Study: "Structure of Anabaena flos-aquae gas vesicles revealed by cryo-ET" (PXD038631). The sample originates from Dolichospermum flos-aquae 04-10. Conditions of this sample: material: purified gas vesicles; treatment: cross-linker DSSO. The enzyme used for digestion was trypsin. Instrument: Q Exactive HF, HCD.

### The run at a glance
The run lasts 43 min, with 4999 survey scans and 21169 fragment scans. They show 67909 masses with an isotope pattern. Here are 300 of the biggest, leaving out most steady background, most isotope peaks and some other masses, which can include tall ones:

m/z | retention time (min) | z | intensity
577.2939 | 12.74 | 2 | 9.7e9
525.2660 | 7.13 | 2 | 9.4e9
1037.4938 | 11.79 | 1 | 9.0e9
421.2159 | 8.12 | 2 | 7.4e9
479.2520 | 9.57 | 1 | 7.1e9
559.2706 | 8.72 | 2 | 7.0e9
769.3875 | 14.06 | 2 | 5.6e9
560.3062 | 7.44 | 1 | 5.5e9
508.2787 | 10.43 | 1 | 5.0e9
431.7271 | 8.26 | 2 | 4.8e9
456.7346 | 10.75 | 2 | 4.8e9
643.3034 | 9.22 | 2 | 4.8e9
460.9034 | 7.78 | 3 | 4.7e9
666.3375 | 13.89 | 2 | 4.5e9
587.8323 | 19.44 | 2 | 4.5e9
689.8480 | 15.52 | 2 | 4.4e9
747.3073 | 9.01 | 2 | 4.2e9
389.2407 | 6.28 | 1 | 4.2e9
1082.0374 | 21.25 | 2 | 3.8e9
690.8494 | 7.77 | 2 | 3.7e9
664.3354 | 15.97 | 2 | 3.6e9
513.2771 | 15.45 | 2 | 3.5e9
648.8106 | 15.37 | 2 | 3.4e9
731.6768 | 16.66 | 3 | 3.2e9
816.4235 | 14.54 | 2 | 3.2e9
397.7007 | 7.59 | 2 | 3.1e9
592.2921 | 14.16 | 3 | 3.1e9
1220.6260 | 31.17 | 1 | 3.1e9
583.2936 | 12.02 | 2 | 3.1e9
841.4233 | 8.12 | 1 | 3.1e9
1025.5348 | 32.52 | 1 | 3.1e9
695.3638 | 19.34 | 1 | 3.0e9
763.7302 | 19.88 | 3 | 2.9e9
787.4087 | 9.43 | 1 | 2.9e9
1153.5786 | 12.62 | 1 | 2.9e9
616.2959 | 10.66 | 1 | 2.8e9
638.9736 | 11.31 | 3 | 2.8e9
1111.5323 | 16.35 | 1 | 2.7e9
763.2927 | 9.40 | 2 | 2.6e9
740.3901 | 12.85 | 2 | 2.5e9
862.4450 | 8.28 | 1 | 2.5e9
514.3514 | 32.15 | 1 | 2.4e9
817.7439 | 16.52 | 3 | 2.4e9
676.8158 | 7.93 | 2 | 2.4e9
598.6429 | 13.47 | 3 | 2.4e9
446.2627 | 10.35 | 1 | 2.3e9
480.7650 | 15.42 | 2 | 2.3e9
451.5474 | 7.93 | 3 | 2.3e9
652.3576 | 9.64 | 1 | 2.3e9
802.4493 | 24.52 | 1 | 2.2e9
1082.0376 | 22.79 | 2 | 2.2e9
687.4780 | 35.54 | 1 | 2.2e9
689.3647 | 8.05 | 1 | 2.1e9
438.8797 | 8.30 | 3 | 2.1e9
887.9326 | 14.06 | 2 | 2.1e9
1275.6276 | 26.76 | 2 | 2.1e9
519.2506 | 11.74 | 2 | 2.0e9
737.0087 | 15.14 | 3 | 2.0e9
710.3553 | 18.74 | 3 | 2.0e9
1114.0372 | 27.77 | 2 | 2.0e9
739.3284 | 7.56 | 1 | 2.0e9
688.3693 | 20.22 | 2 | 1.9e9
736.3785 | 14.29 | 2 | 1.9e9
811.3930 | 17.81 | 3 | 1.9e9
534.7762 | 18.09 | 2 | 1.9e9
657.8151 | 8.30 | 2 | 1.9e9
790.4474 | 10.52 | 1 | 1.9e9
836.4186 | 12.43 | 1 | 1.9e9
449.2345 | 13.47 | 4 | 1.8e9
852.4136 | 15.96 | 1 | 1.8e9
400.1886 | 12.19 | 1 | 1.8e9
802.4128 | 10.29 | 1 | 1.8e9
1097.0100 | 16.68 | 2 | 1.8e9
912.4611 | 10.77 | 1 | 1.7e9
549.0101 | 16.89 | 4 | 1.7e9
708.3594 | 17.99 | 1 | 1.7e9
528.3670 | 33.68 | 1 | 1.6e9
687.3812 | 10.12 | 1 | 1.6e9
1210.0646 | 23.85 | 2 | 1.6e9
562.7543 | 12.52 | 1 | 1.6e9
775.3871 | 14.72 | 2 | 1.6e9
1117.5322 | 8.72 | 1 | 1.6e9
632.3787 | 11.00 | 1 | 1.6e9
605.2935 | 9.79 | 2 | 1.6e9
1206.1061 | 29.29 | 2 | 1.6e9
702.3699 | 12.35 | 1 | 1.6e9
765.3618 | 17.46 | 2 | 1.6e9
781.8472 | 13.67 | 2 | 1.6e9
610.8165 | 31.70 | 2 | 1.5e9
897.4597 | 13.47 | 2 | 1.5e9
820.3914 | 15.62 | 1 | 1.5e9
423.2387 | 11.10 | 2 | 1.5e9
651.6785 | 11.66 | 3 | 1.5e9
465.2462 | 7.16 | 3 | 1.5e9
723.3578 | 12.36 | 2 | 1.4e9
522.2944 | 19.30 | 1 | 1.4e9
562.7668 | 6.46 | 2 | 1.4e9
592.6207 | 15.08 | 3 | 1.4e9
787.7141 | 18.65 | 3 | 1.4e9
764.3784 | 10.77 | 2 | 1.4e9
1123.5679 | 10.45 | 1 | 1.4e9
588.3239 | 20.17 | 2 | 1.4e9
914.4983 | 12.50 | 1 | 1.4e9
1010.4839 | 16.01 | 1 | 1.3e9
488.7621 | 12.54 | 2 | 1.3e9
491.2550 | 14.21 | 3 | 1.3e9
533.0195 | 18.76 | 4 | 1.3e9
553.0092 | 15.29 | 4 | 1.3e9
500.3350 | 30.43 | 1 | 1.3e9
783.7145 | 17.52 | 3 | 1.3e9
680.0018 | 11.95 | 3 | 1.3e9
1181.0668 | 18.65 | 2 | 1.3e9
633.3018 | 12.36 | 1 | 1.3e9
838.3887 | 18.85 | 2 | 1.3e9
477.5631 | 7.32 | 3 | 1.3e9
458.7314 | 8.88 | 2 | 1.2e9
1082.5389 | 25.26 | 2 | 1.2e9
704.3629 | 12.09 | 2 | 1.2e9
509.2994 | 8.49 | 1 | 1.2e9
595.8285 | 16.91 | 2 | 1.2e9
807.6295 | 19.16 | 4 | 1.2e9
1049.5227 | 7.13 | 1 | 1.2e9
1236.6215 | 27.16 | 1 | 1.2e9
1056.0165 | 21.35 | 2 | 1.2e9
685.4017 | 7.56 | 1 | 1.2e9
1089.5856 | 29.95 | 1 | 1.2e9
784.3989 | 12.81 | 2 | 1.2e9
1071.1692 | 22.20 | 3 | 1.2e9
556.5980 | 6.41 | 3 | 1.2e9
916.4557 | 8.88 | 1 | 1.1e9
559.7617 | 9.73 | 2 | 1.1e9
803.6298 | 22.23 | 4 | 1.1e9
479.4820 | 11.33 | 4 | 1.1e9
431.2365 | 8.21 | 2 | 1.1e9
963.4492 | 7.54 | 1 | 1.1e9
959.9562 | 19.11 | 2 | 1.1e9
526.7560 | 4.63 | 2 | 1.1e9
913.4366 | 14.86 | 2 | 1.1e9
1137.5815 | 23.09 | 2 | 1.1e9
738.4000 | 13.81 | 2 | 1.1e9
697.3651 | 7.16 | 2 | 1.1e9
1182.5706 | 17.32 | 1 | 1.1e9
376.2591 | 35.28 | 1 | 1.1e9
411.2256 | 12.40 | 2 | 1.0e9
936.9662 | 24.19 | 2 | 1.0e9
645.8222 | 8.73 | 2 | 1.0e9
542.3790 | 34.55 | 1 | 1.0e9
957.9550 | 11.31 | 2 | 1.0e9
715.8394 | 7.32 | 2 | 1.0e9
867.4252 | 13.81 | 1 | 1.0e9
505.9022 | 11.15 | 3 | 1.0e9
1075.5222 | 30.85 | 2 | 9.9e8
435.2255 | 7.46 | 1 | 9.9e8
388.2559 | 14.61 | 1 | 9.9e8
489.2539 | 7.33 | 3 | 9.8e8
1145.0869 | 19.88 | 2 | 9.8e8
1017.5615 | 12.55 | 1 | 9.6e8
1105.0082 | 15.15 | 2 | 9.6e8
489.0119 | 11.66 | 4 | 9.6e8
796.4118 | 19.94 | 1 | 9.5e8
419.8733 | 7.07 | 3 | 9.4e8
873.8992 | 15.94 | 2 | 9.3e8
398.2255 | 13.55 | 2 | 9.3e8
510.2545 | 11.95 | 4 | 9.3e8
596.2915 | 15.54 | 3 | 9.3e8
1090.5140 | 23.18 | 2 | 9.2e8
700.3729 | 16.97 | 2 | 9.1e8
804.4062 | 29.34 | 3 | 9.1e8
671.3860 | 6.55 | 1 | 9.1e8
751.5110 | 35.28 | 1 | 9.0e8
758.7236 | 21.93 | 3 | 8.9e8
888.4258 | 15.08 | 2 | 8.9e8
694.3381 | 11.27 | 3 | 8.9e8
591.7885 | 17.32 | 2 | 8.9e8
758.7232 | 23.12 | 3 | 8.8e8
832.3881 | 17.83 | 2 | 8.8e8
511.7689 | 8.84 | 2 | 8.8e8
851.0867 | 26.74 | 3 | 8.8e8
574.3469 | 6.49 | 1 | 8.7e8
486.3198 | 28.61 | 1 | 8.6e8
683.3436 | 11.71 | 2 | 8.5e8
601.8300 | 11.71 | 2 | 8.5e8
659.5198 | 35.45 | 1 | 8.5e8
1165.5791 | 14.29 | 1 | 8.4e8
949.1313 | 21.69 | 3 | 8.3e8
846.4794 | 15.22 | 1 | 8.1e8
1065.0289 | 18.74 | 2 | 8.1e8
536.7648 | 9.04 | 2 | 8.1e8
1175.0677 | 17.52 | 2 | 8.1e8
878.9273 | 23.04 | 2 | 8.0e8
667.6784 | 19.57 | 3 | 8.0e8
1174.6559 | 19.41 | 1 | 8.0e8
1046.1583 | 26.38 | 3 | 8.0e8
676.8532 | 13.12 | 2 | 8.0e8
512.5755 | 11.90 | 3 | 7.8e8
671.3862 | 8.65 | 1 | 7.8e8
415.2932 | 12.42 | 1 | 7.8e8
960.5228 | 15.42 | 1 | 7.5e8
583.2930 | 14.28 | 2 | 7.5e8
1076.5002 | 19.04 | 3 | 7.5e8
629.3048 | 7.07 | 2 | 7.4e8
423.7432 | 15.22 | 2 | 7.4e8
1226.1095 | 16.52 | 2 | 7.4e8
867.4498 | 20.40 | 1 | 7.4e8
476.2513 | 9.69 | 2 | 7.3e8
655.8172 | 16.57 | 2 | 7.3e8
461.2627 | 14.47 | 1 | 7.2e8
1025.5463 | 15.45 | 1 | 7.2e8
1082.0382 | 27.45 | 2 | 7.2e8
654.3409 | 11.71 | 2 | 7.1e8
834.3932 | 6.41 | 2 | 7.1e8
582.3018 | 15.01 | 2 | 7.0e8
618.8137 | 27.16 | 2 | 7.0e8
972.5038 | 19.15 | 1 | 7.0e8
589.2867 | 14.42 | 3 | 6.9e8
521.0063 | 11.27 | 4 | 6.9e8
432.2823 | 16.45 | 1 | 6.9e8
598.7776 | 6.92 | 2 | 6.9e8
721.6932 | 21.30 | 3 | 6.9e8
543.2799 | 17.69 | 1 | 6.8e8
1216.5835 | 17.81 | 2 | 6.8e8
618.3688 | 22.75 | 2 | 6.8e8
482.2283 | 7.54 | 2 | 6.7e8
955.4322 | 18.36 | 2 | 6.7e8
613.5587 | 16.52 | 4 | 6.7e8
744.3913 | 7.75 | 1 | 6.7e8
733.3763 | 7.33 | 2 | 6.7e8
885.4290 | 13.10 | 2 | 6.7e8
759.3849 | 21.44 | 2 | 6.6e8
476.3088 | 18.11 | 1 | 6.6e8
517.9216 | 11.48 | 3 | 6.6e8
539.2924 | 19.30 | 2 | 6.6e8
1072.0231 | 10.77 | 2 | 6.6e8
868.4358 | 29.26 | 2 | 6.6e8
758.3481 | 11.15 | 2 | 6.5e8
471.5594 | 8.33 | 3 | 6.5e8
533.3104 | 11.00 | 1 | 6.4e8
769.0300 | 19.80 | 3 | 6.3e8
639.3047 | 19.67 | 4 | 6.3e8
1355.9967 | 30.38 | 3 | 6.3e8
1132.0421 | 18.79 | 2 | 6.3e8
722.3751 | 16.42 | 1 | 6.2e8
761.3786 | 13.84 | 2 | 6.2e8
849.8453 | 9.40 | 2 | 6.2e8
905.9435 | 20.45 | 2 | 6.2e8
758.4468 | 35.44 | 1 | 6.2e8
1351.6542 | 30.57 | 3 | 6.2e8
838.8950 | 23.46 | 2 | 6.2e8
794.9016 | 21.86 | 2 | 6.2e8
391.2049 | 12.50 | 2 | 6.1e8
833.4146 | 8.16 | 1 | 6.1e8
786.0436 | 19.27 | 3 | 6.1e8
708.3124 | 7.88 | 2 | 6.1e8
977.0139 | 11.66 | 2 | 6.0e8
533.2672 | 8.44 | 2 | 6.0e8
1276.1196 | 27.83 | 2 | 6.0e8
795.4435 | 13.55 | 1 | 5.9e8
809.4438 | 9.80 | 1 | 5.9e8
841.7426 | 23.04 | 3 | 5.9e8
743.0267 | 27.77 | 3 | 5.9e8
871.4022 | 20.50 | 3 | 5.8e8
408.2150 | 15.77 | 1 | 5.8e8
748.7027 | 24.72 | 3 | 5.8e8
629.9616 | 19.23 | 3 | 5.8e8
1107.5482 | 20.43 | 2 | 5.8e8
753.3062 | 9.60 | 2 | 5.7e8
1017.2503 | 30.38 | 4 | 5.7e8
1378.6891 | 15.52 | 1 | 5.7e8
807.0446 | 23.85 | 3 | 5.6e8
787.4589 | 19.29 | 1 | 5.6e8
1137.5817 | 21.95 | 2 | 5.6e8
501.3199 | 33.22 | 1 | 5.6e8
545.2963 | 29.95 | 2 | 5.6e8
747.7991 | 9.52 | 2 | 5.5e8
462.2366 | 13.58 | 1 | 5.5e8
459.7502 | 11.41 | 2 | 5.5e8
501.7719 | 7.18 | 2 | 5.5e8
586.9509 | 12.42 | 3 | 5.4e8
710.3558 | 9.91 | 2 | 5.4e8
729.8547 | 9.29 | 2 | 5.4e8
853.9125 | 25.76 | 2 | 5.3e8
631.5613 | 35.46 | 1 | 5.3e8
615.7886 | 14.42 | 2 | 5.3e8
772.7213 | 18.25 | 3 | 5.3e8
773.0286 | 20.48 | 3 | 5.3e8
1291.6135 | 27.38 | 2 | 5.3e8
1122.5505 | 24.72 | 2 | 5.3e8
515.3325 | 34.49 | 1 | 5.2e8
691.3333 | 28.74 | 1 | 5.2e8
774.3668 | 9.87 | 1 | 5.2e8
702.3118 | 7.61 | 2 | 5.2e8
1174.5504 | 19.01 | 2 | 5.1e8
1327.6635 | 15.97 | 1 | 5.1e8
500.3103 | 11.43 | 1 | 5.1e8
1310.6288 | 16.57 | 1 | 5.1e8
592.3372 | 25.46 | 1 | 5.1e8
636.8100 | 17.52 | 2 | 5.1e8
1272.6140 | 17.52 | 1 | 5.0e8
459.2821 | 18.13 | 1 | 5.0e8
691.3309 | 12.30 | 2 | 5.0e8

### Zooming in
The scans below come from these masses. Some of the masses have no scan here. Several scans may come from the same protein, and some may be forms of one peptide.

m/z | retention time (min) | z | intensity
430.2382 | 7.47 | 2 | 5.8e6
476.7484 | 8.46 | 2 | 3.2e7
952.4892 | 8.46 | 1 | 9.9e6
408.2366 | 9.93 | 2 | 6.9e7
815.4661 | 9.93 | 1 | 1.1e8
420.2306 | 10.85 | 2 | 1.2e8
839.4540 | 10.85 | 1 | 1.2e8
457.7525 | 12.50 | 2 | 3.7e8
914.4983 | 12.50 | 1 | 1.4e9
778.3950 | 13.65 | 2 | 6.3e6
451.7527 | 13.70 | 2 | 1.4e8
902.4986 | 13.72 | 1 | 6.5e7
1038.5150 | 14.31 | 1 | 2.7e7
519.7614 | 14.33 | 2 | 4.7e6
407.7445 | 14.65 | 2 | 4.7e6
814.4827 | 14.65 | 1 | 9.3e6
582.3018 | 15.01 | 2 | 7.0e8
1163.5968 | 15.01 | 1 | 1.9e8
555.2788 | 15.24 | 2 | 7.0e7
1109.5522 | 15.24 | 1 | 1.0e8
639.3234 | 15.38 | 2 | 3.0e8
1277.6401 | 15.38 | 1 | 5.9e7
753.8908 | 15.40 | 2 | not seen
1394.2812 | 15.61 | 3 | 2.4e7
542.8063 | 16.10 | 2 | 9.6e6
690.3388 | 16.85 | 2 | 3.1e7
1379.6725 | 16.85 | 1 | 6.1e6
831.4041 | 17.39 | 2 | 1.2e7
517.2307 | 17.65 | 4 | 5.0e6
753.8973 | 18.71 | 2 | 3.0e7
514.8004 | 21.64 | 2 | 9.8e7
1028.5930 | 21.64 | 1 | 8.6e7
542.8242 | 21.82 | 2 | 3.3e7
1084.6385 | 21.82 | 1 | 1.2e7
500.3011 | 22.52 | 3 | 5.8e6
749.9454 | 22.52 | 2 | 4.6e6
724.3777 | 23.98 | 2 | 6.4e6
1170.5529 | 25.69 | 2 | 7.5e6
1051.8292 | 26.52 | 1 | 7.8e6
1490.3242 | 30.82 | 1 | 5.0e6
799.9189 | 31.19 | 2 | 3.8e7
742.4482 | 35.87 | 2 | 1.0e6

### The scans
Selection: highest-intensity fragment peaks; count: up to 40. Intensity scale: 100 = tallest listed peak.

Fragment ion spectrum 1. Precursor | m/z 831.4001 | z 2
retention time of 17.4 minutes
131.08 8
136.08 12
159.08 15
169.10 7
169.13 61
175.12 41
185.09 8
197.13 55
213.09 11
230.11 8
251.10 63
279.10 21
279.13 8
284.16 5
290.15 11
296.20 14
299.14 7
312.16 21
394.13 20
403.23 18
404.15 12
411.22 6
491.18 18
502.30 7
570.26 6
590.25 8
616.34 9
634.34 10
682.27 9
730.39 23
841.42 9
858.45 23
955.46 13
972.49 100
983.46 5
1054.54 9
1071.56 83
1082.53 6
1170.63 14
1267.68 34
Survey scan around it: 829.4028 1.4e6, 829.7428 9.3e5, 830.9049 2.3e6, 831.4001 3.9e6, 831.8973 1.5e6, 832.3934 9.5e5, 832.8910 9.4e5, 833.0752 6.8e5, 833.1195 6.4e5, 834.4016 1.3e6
Matches: {"DYDPVVNQNNVLDR with an M+1 precursor": 0.90}
Protein: Photosystem I core protein PsaA (psaA, A0ACC7S7E3)
Annotated peaks: 972.49 y8, 1071.56 y9, 251.10 a2, 169.13 int PV-CO, 197.13 int PV, 175.12 y1, 1267.68 y11, 730.39 y6, 858.45 y7, 312.16 int DPV, 279.10 b2, 394.13 b3, 491.18 b4, 403.23 y3, 296.20 int PVV, 1170.63 y10, 955.46 y8-NH3, 136.08 imm Y, 290.15 y2, 213.09 int DP, 634.34 y11++, 616.34 y5, 841.42 y7-NH3, 1054.54 y9-NH3, 185.09 int DP-CO, 590.25 b5, 502.30 y4, 411.22 int DPVV

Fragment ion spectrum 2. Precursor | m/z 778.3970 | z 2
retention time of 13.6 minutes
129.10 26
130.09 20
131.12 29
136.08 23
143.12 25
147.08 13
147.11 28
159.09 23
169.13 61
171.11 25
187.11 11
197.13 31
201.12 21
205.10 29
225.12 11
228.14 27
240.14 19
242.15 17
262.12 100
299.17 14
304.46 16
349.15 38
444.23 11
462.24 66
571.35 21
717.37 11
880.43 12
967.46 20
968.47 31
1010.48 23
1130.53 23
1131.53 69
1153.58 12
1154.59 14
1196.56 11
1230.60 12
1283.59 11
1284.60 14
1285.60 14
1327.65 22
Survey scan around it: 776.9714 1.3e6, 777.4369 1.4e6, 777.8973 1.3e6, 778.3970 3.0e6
Matches: {"LNPVYSYSNNVQR with an M+2 precursor": 0.90}
Protein: SIMPL domain-containing protein (FJR39_01670, A0ACC7S1W4)
Annotated peaks: 1131.53 y9 M+1, 968.47 y8 M+1, 228.14 b2, 1130.53 y9, 136.08 imm Y, 967.46 y8, 880.43 y7, 717.37 y6

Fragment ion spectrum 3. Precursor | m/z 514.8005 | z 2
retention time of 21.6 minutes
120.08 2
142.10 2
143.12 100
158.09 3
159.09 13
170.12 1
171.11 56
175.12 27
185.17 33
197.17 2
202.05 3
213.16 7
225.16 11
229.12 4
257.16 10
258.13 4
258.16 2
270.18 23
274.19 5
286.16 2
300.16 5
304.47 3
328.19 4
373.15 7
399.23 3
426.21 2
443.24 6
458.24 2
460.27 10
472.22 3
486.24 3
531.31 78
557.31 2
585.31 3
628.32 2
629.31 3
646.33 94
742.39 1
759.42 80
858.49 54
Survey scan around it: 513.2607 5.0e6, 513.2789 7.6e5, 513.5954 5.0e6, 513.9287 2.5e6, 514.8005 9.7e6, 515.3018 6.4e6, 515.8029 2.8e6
Matches: {"GIVIDAWVR": 0.99}
Protein: Gas vesicle structural protein GvpA (gvpA, A0ACC7S0I8)
Annotated peaks: 143.12 a2, 646.33 y5, 759.42 y6, 531.31 y4, 171.11 b2, 858.49 y7, 185.17 int IV-CO, 175.12 y1, 270.18 b3, 159.09 imm W, 257.16 y2-NH3, 460.27 y3, 213.16 int IV, 373.15 int DAW, 443.24 y3-NH3, 274.19 y2, 300.16 int IDA, 328.19 int VID, 229.12 int ID, 258.13 int AW, 472.22 int DAWV, 158.09 y1-NH3, 399.23 int VIDA, 629.31 y5-NH3, 486.24 int IDAW, 258.16 int WV-CO, 286.16 int WV, 628.32 y5-H2O, 742.39 y6-NH3

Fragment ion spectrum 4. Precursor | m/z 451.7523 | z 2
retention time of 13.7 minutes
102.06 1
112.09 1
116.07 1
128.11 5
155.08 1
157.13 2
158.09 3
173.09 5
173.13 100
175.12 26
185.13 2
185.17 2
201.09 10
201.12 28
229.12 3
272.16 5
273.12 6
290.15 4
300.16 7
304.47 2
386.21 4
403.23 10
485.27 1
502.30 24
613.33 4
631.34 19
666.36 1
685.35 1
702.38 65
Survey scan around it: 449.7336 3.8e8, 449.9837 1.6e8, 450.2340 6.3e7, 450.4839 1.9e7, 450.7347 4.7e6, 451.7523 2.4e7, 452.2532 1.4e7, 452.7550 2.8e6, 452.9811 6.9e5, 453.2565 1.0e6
Matches: {"SLAEVIDR": 0.99}
Protein: Gas vesicle structural protein GvpA (gvpA, A0ACC7S0I8)
Annotated peaks: 173.13 a2, 702.38 y6, 201.12 b2, 175.12 y1, 502.30 y4, 631.34 y5, 201.09 int AE, 403.23 y3, 300.16 int AEV, 273.12 y2-NH3, 173.09 int AE-CO, 272.16 b3, 386.21 y3-NH3, 613.33 y5-H2O, 290.15 y2, 229.12 int EV, 158.09 y1-NH3, 157.13 int LA-CO, 185.13 int LA, 112.09 imm R-NH3, 102.06 imm E, 685.35 y6-NH3, 485.27 y4-NH3

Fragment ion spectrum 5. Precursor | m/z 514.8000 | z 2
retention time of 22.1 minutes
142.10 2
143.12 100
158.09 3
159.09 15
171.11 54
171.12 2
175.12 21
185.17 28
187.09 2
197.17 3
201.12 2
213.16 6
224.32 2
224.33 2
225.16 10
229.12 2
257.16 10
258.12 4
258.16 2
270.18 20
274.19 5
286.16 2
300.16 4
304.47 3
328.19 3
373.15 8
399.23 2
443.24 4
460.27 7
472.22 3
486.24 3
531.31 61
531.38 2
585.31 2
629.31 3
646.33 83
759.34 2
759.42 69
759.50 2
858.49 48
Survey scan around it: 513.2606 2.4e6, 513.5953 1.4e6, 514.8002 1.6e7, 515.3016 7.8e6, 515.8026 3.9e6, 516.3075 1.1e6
The same precursor as scan 3. Shared peaks include scan 3's b3, y1, y2, y3, y4, y5, y6 and y7.
Matches: {"GIVIDAWVR": 0.99}
Protein: Gas vesicle structural protein GvpA (gvpA, A0ACC7S0I8)
Annotated peaks: 143.12 a2, 646.33 y5, 759.42 y6, 531.31 y4, 171.11 b2, 858.49 y7, 185.17 int IV-CO, 175.12 y1, 270.18 b3, 159.09 imm W, 257.16 y2-NH3, 373.15 int DAW, 460.27 y3, 213.16 int IV, 274.19 y2, 300.16 int IDA, 258.12 int AW, 443.24 y3-NH3, 629.31 y5-NH3, 328.19 int VID, 158.09 y1-NH3, 486.24 int IDAW, 472.22 int DAWV, 229.12 int ID, 286.16 int WV, 399.23 int VIDA, 258.16 int WV-CO, 201.12 int ID-CO

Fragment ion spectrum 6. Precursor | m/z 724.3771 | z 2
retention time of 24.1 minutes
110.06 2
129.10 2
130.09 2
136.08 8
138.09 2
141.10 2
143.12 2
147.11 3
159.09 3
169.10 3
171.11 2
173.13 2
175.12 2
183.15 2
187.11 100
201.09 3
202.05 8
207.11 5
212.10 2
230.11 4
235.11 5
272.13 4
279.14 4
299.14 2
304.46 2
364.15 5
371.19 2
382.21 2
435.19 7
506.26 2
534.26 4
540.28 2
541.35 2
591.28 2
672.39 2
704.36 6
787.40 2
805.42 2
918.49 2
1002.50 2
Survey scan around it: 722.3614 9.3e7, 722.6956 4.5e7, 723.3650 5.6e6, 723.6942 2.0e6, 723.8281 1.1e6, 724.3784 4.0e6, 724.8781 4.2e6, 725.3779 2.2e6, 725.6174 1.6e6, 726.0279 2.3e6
Matches: {"YAEAVGLTQSAAVPA": 0.98}
Protein: Gas vesicle structural protein GvpA (gvpA, A0ACC7S0I8)
Annotated peaks: 187.11 y2, 136.08 imm Y, 435.19 b4, 704.36 b7, 235.11 b2, 364.15 b3, 207.11 a2, 534.26 b5, 230.11 int TQ, 272.13 int AEA, 169.10 y2-H2O, 201.09 int AE, 591.28 b6, 212.10 int TQ-H2O, 506.26 a5, 143.12 int AV-CO, 787.40 b8-H2O, 1002.50 b10-H2O, 171.11 int AV, 805.42 b8, 371.19 int AEAV

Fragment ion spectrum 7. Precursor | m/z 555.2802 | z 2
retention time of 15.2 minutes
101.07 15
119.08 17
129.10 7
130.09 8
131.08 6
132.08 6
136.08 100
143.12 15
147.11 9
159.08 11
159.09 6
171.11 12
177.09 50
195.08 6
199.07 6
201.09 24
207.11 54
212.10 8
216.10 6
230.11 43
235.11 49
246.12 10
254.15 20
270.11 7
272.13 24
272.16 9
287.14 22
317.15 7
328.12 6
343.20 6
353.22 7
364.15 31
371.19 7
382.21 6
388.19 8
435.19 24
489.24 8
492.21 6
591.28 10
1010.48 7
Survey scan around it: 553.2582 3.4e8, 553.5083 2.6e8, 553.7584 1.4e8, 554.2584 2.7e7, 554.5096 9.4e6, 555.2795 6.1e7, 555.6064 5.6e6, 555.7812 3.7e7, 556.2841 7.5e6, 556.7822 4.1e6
Against scan 6, this peptide measures about 338.19 Da lighter. Shared peaks include that scan's b2, b3, b4 and b6.
Matches: {"YAEAVGLTQSA": 0.99}
Protein: Gas vesicle structural protein GvpA (gvpA, A0ACC7S0I8)
Annotated peaks: 136.08 imm Y, 207.11 a2, 177.09 y2, 235.11 b2, 230.11 int TQ, 364.15 b3, 435.19 b4, 201.09 int AE, 272.13 int AEA, 287.14 y3-H2O, 254.15 int GLT-H2O, 101.07 imm Q, 143.12 int AV-CO, 171.11 int AV, 159.08 y2-H2O, 591.28 b6, 272.16 int GLT, 212.10 int TQ-H2O, 388.19 y4-H2O, 317.15 int TQS, 371.19 int AEAV, 216.10 int QS, 343.20 int LTQ

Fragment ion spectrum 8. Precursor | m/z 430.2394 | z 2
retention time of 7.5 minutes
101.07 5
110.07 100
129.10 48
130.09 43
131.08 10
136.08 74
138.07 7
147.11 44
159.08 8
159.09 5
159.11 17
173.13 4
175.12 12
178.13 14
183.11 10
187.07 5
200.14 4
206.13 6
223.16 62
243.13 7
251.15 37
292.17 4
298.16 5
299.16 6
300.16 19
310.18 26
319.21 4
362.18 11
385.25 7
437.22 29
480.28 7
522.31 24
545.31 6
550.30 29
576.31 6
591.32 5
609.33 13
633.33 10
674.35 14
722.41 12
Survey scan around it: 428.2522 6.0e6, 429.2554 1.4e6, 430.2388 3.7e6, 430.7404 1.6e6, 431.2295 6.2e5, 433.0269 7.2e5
Matches: {"HIEGLYK": 0.99}
Protein: Uncharacterized protein (FJR39_05055, A0ACC7S2C3)
Annotated peaks: 110.07 imm H, 136.08 imm Y, 223.16 a2, 129.10 y1-H2O, 147.11 y1, 130.09 y1-NH3, 251.15 b2, 437.22 b4, 550.30 b5, 310.18 y2, 522.31 a5, 300.16 int IEG, 609.33 y5, 722.41 y6, 362.18 b3-H2O, 159.08 int EG-CO, 480.28 y4, 243.13 int IE, 187.07 int EG, 591.32 y5-H2O, 292.17 y2-H2O

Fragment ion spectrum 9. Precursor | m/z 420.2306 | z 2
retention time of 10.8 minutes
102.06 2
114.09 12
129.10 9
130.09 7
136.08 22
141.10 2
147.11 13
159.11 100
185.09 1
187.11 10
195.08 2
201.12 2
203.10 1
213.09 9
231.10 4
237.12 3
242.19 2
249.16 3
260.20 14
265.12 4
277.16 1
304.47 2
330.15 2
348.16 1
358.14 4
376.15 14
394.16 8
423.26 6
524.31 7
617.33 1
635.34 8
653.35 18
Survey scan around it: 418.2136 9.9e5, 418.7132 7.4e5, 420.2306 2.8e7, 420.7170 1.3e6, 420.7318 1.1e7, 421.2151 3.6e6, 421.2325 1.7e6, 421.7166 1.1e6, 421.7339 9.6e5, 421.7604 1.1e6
Matches: {"SVETYLK": 0.99}
Protein: Gas vesicle structural protein GvpA (gvpA, A0ACC7S0I8)
Annotated peaks: 159.11 a2, 136.08 imm Y, 653.35 y5, 260.20 y2, 376.15 int ETY-H2O, 147.11 y1, 187.11 b2, 129.10 y1-H2O, 213.09 int ET-H2O, 635.34 y5-H2O, 394.16 int ETY, 524.31 y4, 130.09 y1-NH3, 423.26 y3, 231.10 int ET, 265.12 int TY, 237.12 int TY-CO, 249.16 int YL-CO, 242.19 y2-H2O, 102.06 imm E, 203.10 int ET-CO, 277.16 int YL

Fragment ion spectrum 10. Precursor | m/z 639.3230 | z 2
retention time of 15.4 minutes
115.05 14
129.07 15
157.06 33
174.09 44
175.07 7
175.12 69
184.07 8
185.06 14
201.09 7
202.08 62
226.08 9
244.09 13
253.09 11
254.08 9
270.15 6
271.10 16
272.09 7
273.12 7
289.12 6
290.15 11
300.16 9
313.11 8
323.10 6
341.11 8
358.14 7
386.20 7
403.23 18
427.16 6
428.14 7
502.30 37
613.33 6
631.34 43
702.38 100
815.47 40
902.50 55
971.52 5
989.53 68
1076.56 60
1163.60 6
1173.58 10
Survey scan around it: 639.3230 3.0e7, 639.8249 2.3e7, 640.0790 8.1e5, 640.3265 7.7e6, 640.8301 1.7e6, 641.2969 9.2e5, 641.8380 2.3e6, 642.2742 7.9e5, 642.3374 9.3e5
Compared with scan 4, this peptide measures about 375.14 Da heavier. Recurring here: that scan's y1, y2, y3, y4, y5 and y6.
Matches: {"NSSSSLAEVIDR": 0.99}
Protein: Gas vesicle structural protein GvpA (gvpA, A0ACC7S0I8)
Annotated peaks: 702.38 y6, 175.12 y1, 989.53 y9, 202.08 b2, 1076.56 y10, 902.50 y8, 174.09 a2, 631.34 y5, 815.47 y7, 502.30 y4, 157.06 int SS-H2O, 403.23 y3, 271.10 b3-H2O, 185.06 b2-NH3, 290.15 y2, 300.16 int AEV, 184.07 b2-H2O, 175.07 int SS, 273.12 y2-NH3, 272.09 b3-NH3, 201.09 int AE, 358.14 b4-H2O, 386.20 y3-NH3, 1163.60 y11, 613.33 y5-H2O, 289.12 b3, 971.52 y9-H2O

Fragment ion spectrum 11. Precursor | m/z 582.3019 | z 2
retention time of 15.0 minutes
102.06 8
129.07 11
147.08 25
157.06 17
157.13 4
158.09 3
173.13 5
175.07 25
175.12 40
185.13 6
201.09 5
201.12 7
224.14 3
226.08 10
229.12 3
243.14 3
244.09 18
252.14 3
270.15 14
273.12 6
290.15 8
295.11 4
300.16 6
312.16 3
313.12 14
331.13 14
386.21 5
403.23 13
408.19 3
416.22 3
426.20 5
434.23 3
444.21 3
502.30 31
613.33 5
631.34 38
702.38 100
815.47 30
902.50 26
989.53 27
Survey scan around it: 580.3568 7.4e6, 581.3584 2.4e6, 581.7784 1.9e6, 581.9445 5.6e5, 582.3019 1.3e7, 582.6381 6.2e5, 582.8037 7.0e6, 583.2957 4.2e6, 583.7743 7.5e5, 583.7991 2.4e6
Compared with scan 10, the neutral mass is about 114.04 Da lighter. The peaks in common include scan 10's y2, y3, y4, y5, y6, y7, y8 and y9. Moved by the same mass: scan 10's b3 to 175.07 (b2 here).
Matches: {"SSSSLAEVIDR": 0.99}
Protein: Gas vesicle structural protein GvpA (gvpA, A0ACC7S0I8)
Annotated peaks: 702.38 y6, 175.12 y1, 631.34 y5, 502.30 y4, 815.47 y7, 989.53 y9, 902.50 y8, 175.07 b2, 147.08 a2, 244.09 b3-H2O, 157.06 b2-H2O, 331.13 b4-H2O, 403.23 y3, 102.06 imm E, 290.15 y2, 201.12 int SL, 300.16 int AEV, 273.12 y2-NH3, 185.13 int LA, 173.13 int SL-CO, 201.09 int AE, 613.33 y5-H2O, 386.21 y3-NH3, 157.13 int LA-CO, 444.21 b5-H2O, 229.12 int EV, 158.09 y1-NH3

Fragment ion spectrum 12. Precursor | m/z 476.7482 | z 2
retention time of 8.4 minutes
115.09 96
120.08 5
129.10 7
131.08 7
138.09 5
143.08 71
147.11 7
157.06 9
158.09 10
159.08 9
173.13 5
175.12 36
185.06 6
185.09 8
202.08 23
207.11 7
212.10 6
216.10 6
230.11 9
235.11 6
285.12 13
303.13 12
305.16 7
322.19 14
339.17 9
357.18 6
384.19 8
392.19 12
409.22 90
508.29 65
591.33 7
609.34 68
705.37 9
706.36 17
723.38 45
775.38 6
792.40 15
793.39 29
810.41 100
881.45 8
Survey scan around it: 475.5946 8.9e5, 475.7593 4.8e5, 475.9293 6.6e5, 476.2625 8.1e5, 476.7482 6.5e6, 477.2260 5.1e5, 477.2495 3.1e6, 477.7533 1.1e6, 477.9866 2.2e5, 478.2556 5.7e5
Matches: {"AASNTVSFR": 0.99}
Protein: SIMPL domain-containing protein (FJR39_01670, A0ACC7S1W4)
Annotated peaks: 810.41 y7, 115.09 a2, 409.22 y3, 143.08 b2, 609.34 y5, 508.29 y4, 723.38 y6, 175.12 y1, 793.39 y7-NH3, 202.08 int SN, 706.36 y6-NH3, 792.40 y7-H2O, 322.19 y2, 285.12 int SNT-H2O, 392.19 y3-NH3, 303.13 int SNT, 158.09 y1-NH3, 705.37 y6-H2O, 159.08 int AS, 230.11 b3, 881.45 y8, 305.16 y2-NH3, 131.08 int AS-CO, 591.33 y5-H2O, 207.11 int SF-CO, 212.10 b3-H2O, 235.11 int SF, 216.10 int NT, 120.08 imm F

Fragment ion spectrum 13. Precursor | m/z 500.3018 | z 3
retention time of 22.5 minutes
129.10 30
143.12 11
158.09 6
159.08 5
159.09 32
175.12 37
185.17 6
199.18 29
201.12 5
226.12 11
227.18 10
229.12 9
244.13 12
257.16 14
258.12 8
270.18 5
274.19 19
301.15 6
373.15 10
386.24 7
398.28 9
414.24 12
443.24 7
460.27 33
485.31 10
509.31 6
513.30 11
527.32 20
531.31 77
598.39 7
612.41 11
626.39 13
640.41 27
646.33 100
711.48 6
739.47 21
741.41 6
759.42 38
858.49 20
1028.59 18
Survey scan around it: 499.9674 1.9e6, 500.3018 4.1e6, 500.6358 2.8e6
Matches: {"ILDKGIVIDAWVR with an M+1 precursor": 0.99}
Protein: Gas vesicle structural protein GvpA (gvpA, A0ACC7S0I8)
Annotated peaks: 646.33 y5, 531.31 y4, 759.42 y6, 175.12 y1, 460.27 y3, 159.09 imm W, 199.18 a2, 640.41 b6, 739.47 b7, 858.49 y7, 527.32 b5, 274.19 y2, 1028.59 y9, 257.16 y2-NH3, 244.13 int DK, 414.24 int LDKG, 612.41 a6, 373.15 int DAW, 227.18 b2, 398.28 int KGIV, 229.12 int LD, 258.12 int AW, 443.24 y3-NH3, 509.31 b5-H2O, 711.48 a7, 158.09 y1-NH3, 301.15 int DKG, 741.41 y6-H2O, 270.18 int GIV, 201.12 int LD-CO

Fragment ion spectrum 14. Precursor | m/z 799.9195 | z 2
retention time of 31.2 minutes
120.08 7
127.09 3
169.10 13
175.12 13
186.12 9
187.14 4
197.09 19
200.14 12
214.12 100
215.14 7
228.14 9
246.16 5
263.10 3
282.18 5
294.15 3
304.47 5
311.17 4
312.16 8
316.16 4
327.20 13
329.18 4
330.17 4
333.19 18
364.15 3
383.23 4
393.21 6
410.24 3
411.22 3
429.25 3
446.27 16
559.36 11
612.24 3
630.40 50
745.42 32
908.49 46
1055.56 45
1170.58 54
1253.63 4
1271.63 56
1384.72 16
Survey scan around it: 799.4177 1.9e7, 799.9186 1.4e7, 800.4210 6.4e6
Matches: {"VNLTDFYDALLSAR with an M+1 precursor": 0.99}
Protein: AbrB family transcriptional regulator (FJR39_17335, A0ACC7S8J0)
Annotated peaks: 214.12 b2, 1271.63 y11, 1170.58 y10, 630.40 y6, 908.49 y8, 1055.56 y9, 745.42 y7, 197.09 b2-NH3, 333.19 y3, 1384.72 y12, 446.27 y4, 327.20 b3, 175.12 y1, 200.14 int NL-CO, 559.36 y5, 186.12 a2, 228.14 int NL, 312.16 int LTD-H2O, 120.08 imm F, 215.14 int LT, 246.16 y2, 187.14 int LT-CO, 329.18 int NLT, 316.16 y3-NH3, 330.17 int LTD, 1253.63 y11-H2O, 311.17 int NLT-H2O, 410.24 b4-H2O, 364.15 int TDF, 429.25 y4-NH3, 411.22 b4-NH3, 263.10 int DF

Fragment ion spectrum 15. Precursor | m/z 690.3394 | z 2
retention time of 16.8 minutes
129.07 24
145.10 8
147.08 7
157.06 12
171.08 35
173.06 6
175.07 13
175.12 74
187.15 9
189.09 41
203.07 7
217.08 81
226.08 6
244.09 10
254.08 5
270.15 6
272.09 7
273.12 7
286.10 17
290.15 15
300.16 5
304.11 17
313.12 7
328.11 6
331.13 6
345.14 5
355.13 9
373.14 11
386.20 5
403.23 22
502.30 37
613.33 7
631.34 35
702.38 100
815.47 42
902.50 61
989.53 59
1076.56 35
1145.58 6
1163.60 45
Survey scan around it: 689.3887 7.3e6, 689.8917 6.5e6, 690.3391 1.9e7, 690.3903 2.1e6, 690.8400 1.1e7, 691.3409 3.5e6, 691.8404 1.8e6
Compared with scan 10, this peptide measures about 102.03 Da heavier. Recurring here: scan 10's y4, y5, y6, y7, y8, y9, y10 and y11. Shifted by that mass: that scan's b2 to 304.11 (b3 here).
Matches: {"TN[Deamidated]SSSSLAEVIDR": 0.95}
Protein: Gas vesicle structural protein GvpA (gvpA, A0ACC7S0I8)
Annotated peaks: 702.38 y6, 217.08 b2, 175.12 y1, 902.50 y8, 989.53 y9, 1163.60 y11, 815.47 y7, 189.09 a2, 502.30 y4, 1076.56 y10, 631.34 y5, 403.23 y3, 286.10 b3-H2O, 304.11 b3, 290.15 y2, 175.07 int SS, 157.06 int SS-H2O, 373.14 b4-H2O, 613.33 y5-H2O, 147.08 int SS-CO, 273.12 y2-NH3, 203.07 int N[Deamidated]S, 1145.58 y11-H2O, 300.16 int AEV, 386.20 y3-NH3

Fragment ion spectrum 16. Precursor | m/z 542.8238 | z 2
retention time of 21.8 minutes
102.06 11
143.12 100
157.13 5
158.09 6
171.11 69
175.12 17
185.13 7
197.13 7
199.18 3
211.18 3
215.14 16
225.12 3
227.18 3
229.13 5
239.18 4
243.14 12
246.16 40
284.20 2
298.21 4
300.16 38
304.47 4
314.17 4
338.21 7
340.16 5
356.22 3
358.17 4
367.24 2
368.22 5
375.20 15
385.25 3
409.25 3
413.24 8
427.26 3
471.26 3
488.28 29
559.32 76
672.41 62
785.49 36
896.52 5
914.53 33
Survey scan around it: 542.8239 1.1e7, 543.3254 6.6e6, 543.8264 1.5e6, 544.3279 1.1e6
Matches: {"GIELLAIEAR": 0.99}
Protein: Gas vesicle structural protein GvpA (gvpA, A0ACC7S0I8)
Annotated peaks: 143.12 a2, 559.32 y5, 171.11 b2, 672.41 y6, 246.16 y2, 300.16 b3, 785.49 y7, 914.53 y8, 488.28 y4, 175.12 y1, 215.14 int IE-CO, 375.20 y3, 243.14 int IE, 102.06 imm E, 413.24 b4, 338.21 int IEL-H2O, 185.13 int LA, 158.09 y1-NH3, 229.13 y2-NH3, 896.52 y8-H2O, 157.13 int LA-CO, 314.17 int AIE, 358.17 y3-NH3, 298.21 int LLA, 427.26 int ELLA, 225.12 int IE-H2O, 385.25 a4, 356.22 int IEL, 471.26 y4-NH3, 227.18 int LL, 199.18 int LL-CO

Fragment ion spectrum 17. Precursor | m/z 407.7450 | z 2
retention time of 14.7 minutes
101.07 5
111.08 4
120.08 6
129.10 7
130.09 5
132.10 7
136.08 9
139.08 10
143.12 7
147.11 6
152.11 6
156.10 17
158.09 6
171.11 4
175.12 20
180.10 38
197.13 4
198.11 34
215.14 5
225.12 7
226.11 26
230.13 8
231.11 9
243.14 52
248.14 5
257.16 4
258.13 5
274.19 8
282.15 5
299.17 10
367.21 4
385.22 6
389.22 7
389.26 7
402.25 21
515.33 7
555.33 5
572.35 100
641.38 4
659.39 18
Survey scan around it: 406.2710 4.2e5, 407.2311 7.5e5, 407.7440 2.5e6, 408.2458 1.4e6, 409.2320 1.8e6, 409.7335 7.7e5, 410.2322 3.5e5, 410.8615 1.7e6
Matches: {"LEGLINR": 0.95}
Protein: HlyD family efflux transporter periplasmic adaptor subunit (FJR39_08650, A0ACC7S648)
Annotated peaks: 572.35 y5, 243.14 b2, 402.25 y3, 175.12 y1, 143.12 int GL-CO, 515.33 y4, 225.12 b2-H2O, 158.09 y1-NH3, 385.22 y3-NH3, 215.14 a2, 282.15 b3-H2O, 555.33 y5-NH3, 171.11 int GL

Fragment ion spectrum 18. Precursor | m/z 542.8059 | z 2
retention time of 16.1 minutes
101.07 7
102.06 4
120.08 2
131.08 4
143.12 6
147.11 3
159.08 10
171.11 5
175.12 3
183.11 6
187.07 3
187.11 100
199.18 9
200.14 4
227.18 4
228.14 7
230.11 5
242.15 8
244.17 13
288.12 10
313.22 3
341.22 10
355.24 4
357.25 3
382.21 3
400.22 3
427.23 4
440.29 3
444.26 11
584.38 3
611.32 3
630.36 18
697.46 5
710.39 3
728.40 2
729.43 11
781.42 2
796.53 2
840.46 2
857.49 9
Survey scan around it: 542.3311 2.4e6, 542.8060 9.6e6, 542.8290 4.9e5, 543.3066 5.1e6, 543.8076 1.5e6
Compared with scan 6, the neutral mass is about 363.14 Da lighter. Recurring here: that scan's y2. Shifted by that mass: that scan's b5 to 171.11 (b2 here), b6 to 228.14 (b3 here), b7 to 341.22 (b4 here).
Matches: {"AVGLTQSAAVPA": 0.80, "none of these": 0.20}
Protein: Gas vesicle structural protein GvpA (gvpA, A0ACC7S0I8), if the peptide is right
Annotated peaks: 187.11 y2, 341.22 b4, 159.08 int SA, 242.15 int AAV, 101.07 imm Q, 228.14 b3, 143.12 a2, 230.11 int TQ, 171.11 b2, 131.08 int SA-CO, 200.14 a3, 400.22 int GLTQ, 710.39 b8-H2O, 313.22 a4, 728.40 b8, 781.42 b9-H2O

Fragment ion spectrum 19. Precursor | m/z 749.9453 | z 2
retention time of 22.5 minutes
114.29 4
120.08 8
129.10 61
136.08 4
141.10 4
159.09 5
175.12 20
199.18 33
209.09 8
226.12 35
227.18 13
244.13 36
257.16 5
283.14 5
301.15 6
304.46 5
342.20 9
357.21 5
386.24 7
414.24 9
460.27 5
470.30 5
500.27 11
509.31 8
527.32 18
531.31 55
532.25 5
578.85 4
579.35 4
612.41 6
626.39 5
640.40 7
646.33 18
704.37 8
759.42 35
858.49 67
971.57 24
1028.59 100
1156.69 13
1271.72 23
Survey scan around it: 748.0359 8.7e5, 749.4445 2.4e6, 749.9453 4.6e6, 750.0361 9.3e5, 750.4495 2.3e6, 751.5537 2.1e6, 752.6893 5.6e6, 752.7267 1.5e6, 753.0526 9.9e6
Matches: {"ILDKGIVIDAWVR with an M+1 precursor": 0.99}
Protein: Gas vesicle structural protein GvpA (gvpA, A0ACC7S0I8)
Annotated peaks: 1028.59 y9, 858.49 y7, 531.31 y4, 244.13 int DK, 759.42 y6, 199.18 a2, 971.57 y8, 1271.72 y11, 175.12 y1, 646.33 y5, 527.32 b5, 1156.69 y10, 227.18 b2, 342.20 b3, 414.24 int LDKG, 509.31 b5-H2O, 640.40 b6, 301.15 int DKG, 612.41 a6, 357.21 int LDK, 159.09 imm W, 470.30 b4, 460.27 y3, 257.16 y2-NH3, 579.35 y10++ M+1, 578.85 y10++

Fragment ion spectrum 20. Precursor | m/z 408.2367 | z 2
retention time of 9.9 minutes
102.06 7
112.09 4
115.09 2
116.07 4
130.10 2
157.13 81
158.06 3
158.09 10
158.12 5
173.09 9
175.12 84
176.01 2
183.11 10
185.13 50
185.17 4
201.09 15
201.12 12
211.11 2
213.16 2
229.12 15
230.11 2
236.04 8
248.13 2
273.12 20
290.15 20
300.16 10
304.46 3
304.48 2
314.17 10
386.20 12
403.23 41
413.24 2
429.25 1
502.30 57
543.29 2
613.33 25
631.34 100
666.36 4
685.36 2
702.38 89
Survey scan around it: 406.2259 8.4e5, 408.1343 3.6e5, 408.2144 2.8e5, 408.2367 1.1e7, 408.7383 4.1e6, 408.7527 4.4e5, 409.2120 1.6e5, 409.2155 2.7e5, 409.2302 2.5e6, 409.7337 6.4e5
Against scan 4, the neutral mass is about 87.03 Da lighter. Recurring here: that scan's y1, y2, y3, y4, y5 and y6. Moved by the same mass: that scan's b3 to 185.13 (b2 here).
Matches: {"LAEVIDR": 0.99}
Protein: Gas vesicle structural protein GvpA (gvpA, A0ACC7S0I8)
Annotated peaks: 631.34 y5, 702.38 y6, 175.12 y1, 157.13 a2, 502.30 y4, 185.13 b2, 403.23 y3, 613.33 y5-H2O, 273.12 y2-NH3, 290.15 y2, 201.09 int AE, 229.12 int EV, 386.20 y3-NH3, 201.12 int EV-CO, 158.09 y1-NH3, 314.17 b3, 300.16 int AEV, 173.09 int AE-CO, 102.06 imm E, 185.17 int VI-CO, 112.09 imm R-NH3, 211.11 int EV-H2O, 413.24 b4, 213.16 int VI, 685.36 y6-NH3

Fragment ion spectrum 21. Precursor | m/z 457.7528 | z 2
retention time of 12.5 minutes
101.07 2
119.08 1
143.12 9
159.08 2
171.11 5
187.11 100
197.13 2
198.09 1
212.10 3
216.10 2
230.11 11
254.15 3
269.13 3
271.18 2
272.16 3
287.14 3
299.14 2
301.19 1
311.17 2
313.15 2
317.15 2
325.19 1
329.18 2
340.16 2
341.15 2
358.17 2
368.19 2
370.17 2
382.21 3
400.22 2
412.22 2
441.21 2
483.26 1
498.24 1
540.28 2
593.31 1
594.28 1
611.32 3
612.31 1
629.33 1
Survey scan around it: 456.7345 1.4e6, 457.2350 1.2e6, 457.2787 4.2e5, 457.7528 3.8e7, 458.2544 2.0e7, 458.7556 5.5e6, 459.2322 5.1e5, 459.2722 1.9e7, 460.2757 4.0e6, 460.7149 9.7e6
Against scan 6, the neutral mass is about 533.25 Da lighter. Shared peaks include scan 6's y2. Moved by the same mass: scan 6's b7 to 171.11 (b2 here), b8 to 272.16 (b3 here).
Matches: {"GLTQSAAVPA": 0.99}
Protein: Gas vesicle structural protein GvpA (gvpA, A0ACC7S0I8)
Annotated peaks: 187.11 y2, 230.11 int TQ, 143.12 a2, 171.11 b2, 254.15 b3-H2O, 382.21 b4-H2O, 611.32 b7-H2O, 272.16 b3, 212.10 int TQ-H2O, 269.13 int QSA-H2O, 287.14 int QSA, 540.28 b6-H2O, 358.17 int QSAA, 329.18 int SAAV, 299.14 int TQS-H2O, 400.22 b4, 216.10 int QS, 159.08 int SA, 197.13 int VP, 317.15 int TQS, 101.07 imm Q, 198.09 int QS-H2O, 629.33 b7

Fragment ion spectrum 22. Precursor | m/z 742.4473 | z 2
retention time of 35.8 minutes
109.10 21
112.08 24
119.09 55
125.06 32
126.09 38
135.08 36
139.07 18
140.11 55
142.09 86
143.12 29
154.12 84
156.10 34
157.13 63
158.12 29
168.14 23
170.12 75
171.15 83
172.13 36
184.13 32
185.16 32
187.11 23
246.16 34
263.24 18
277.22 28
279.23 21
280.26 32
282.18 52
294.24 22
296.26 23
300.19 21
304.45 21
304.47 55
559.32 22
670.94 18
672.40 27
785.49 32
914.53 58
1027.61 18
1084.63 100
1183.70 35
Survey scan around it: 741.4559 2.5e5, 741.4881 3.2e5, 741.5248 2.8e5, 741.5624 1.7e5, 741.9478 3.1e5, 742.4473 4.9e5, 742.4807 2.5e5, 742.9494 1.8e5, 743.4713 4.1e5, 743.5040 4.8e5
Matches: {"VSLVGIELLAIEAR with an M+1 precursor": 0.90}
Protein: Gas vesicle structural protein GvpA (gvpA, A0ACC7S0I8)
Annotated peaks: 1084.63 y10, 914.53 y8, 282.18 b3-H2O, 1183.70 y11, 246.16 y2, 785.49 y7, 672.40 y6, 187.11 b2, 559.32 y5, 300.19 b3, 1027.61 y9

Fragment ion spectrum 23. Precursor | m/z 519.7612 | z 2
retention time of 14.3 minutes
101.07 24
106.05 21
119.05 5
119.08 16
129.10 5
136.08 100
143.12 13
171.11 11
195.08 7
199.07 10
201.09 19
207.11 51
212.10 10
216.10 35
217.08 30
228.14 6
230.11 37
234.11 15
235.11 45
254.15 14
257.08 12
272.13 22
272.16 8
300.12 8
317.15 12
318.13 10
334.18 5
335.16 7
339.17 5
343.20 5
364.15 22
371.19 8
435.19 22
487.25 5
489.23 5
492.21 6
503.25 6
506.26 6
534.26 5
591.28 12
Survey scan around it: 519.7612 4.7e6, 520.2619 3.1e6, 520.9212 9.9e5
Against scan 7, the neutral mass is about 71.04 Da lighter. Shared peaks include scan 7's b2, b3, b4 and b6. Shifted by that mass: that scan's y2 to 106.05 (y1 here).
Matches: {"YAEAVGLTQS": 0.99}
Protein: Gas vesicle structural protein GvpA (gvpA, A0ACC7S0I8)
Annotated peaks: 136.08 imm Y, 207.11 a2, 235.11 b2, 230.11 int TQ, 216.10 y2-H2O, 217.08 y2-NH3, 101.07 imm Q, 272.13 int AEA, 435.19 b4, 364.15 b3, 106.05 y1, 201.09 int AE, 234.11 y2, 254.15 int GLT-H2O, 143.12 int AV-CO, 317.15 y3-H2O, 591.28 b6, 171.11 int AV, 212.10 int TQ-H2O, 318.13 y3-NH3, 272.16 int GLT, 371.19 int AEAV, 335.16 y3, 506.26 a5, 228.14 int AVG, 487.25 y5-H2O, 343.20 int LTQ, 534.26 b5

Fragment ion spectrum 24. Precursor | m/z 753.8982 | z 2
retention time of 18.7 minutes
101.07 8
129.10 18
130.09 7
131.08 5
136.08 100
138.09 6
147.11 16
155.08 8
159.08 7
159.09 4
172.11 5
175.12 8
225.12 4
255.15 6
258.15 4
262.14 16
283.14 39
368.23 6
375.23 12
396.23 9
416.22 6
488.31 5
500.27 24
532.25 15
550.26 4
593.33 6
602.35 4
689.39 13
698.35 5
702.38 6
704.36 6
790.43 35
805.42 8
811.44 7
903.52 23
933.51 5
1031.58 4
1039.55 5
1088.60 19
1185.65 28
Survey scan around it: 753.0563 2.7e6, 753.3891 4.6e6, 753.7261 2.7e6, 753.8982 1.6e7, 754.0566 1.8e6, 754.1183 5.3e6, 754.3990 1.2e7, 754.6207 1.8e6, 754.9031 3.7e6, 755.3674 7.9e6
Relative to scan 4, this peptide measures about 604.29 Da heavier. Recurring here: scan 4's y1 and y6. Shifted by that mass: scan 4's b2 to 805.42 (b8 here).
Matches: {"KTNSSSSLAEVIDR": 0.55, "none of these": 0.45}
Protein: Gas vesicle structural protein GvpA (gvpA, A0ACC7S0I8), if the peptide is right
Annotated peaks: 175.12 y1, 805.42 b8, 702.38 y6

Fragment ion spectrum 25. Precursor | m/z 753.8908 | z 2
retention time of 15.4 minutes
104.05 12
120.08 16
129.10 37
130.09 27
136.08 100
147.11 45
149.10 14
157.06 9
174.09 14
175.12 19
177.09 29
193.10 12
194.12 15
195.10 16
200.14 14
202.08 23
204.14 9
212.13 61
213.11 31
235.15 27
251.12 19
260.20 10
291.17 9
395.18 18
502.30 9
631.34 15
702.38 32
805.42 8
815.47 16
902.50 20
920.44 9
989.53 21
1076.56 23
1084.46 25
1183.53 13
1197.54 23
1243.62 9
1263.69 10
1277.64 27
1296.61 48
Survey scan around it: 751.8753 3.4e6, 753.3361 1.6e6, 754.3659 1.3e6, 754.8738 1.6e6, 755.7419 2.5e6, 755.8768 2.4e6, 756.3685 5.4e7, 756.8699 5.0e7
Relative to scan 10, this peptide measures about 229.14 Da heavier. The peaks in common include that scan's y1, y4, y5, y6, y7, y8, y9 and y10.
Matches: {"KTNSSSSLAEVIDR": 0.90}
Protein: Gas vesicle structural protein GvpA (gvpA, A0ACC7S0I8)
Annotated peaks: 702.38 y6, 1277.64 y12, 1076.56 y10, 989.53 y9, 902.50 y8, 175.12 y1, 815.47 y7, 631.34 y5, 502.30 y4

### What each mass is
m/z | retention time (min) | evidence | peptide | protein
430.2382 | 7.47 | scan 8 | HIEGLYK | Uncharacterized protein (A0ACC7S2C3)
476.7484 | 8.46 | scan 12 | AASNTVSFR | SIMPL domain-containing protein (A0ACC7S1W4)
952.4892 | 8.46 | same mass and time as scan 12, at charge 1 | AASNTVSFR | SIMPL domain-containing protein (A0ACC7S1W4)
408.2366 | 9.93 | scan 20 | LAEVIDR | gvpA
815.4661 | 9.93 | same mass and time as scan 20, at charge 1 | LAEVIDR | gvpA
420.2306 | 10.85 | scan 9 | SVETYLK | gvpA
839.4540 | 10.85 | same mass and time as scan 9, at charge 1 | SVETYLK | gvpA
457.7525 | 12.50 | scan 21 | GLTQSAAVPA | gvpA
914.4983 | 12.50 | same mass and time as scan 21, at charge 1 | GLTQSAAVPA | gvpA
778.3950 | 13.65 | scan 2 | LNPVYSYSNNVQR with an M+2 precursor | SIMPL domain-containing protein (A0ACC7S1W4)
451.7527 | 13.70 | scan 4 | SLAEVIDR | gvpA
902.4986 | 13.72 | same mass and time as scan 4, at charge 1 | SLAEVIDR | gvpA
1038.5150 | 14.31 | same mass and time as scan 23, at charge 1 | YAEAVGLTQS | gvpA
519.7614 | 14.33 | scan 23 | YAEAVGLTQS | gvpA
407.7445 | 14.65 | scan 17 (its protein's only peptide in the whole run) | LEGLINR | HlyD family efflux transporter periplasmic adaptor subunit (A0ACC7S648) (rests on one peptide)
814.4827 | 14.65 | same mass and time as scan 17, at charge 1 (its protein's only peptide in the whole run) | LEGLINR | HlyD family efflux transporter periplasmic adaptor subunit (A0ACC7S648) (rests on one peptide)
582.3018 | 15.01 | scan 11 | SSSSLAEVIDR | gvpA
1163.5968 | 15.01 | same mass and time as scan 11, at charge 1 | SSSSLAEVIDR | gvpA
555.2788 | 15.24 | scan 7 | YAEAVGLTQSA | gvpA
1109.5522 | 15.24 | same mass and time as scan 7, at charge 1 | YAEAVGLTQSA | gvpA
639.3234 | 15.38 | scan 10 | NSSSSLAEVIDR | gvpA
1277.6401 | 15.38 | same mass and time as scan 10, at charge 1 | NSSSSLAEVIDR | gvpA
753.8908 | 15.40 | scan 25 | KTNSSSSLAEVIDR | gvpA
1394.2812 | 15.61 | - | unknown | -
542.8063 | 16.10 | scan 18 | AVGLTQSAAVPA (uncertain) | gvpA, if the peptide is right
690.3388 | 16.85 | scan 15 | TN[Deamidated]SSSSLAEVIDR | gvpA
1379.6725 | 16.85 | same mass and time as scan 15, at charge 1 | TN[Deamidated]SSSSLAEVIDR | gvpA
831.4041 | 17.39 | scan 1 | DYDPVVNQNNVLDR with an M+1 precursor | psaA
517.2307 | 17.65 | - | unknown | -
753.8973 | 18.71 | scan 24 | KTNSSSSLAEVIDR (uncertain) | gvpA, if the peptide is right
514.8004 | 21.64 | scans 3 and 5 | GIVIDAWVR | gvpA
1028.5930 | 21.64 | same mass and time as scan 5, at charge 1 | GIVIDAWVR | gvpA
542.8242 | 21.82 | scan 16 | GIELLAIEAR | gvpA
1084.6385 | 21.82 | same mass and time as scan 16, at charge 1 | GIELLAIEAR | gvpA
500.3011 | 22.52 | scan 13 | ILDKGIVIDAWVR with an M+1 precursor | gvpA
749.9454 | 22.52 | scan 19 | ILDKGIVIDAWVR with an M+1 precursor | gvpA
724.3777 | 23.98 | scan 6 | YAEAVGLTQSAAVPA | gvpA
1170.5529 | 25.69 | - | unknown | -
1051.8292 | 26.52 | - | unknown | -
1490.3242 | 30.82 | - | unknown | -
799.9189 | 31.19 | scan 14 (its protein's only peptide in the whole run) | VNLTDFYDALLSAR with an M+1 precursor | AbrB family transcriptional regulator (A0ACC7S8J0) (rests on one peptide)
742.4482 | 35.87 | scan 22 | VSLVGIELLAIEAR with an M+1 precursor | gvpA

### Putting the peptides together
- Scans 2 and 12: 2 peptides of SIMPL domain-containing protein (FJR39_01670, A0ACC7S1W4). These scans cover residues 105-117 and 122-130 of its 246 residues.
- Scans 3, 4, 5, 6, 7, 9, 10, 11, 13, 15, 16, 19, 20, 21, 22, 23 and 25: 15 peptides of Gas vesicle structural protein GvpA (gvpA, A0ACC7S0I8). These scans cover residues 5-45 and 50-71 of its 71 residues. Scans 18 and 24 may belong here too.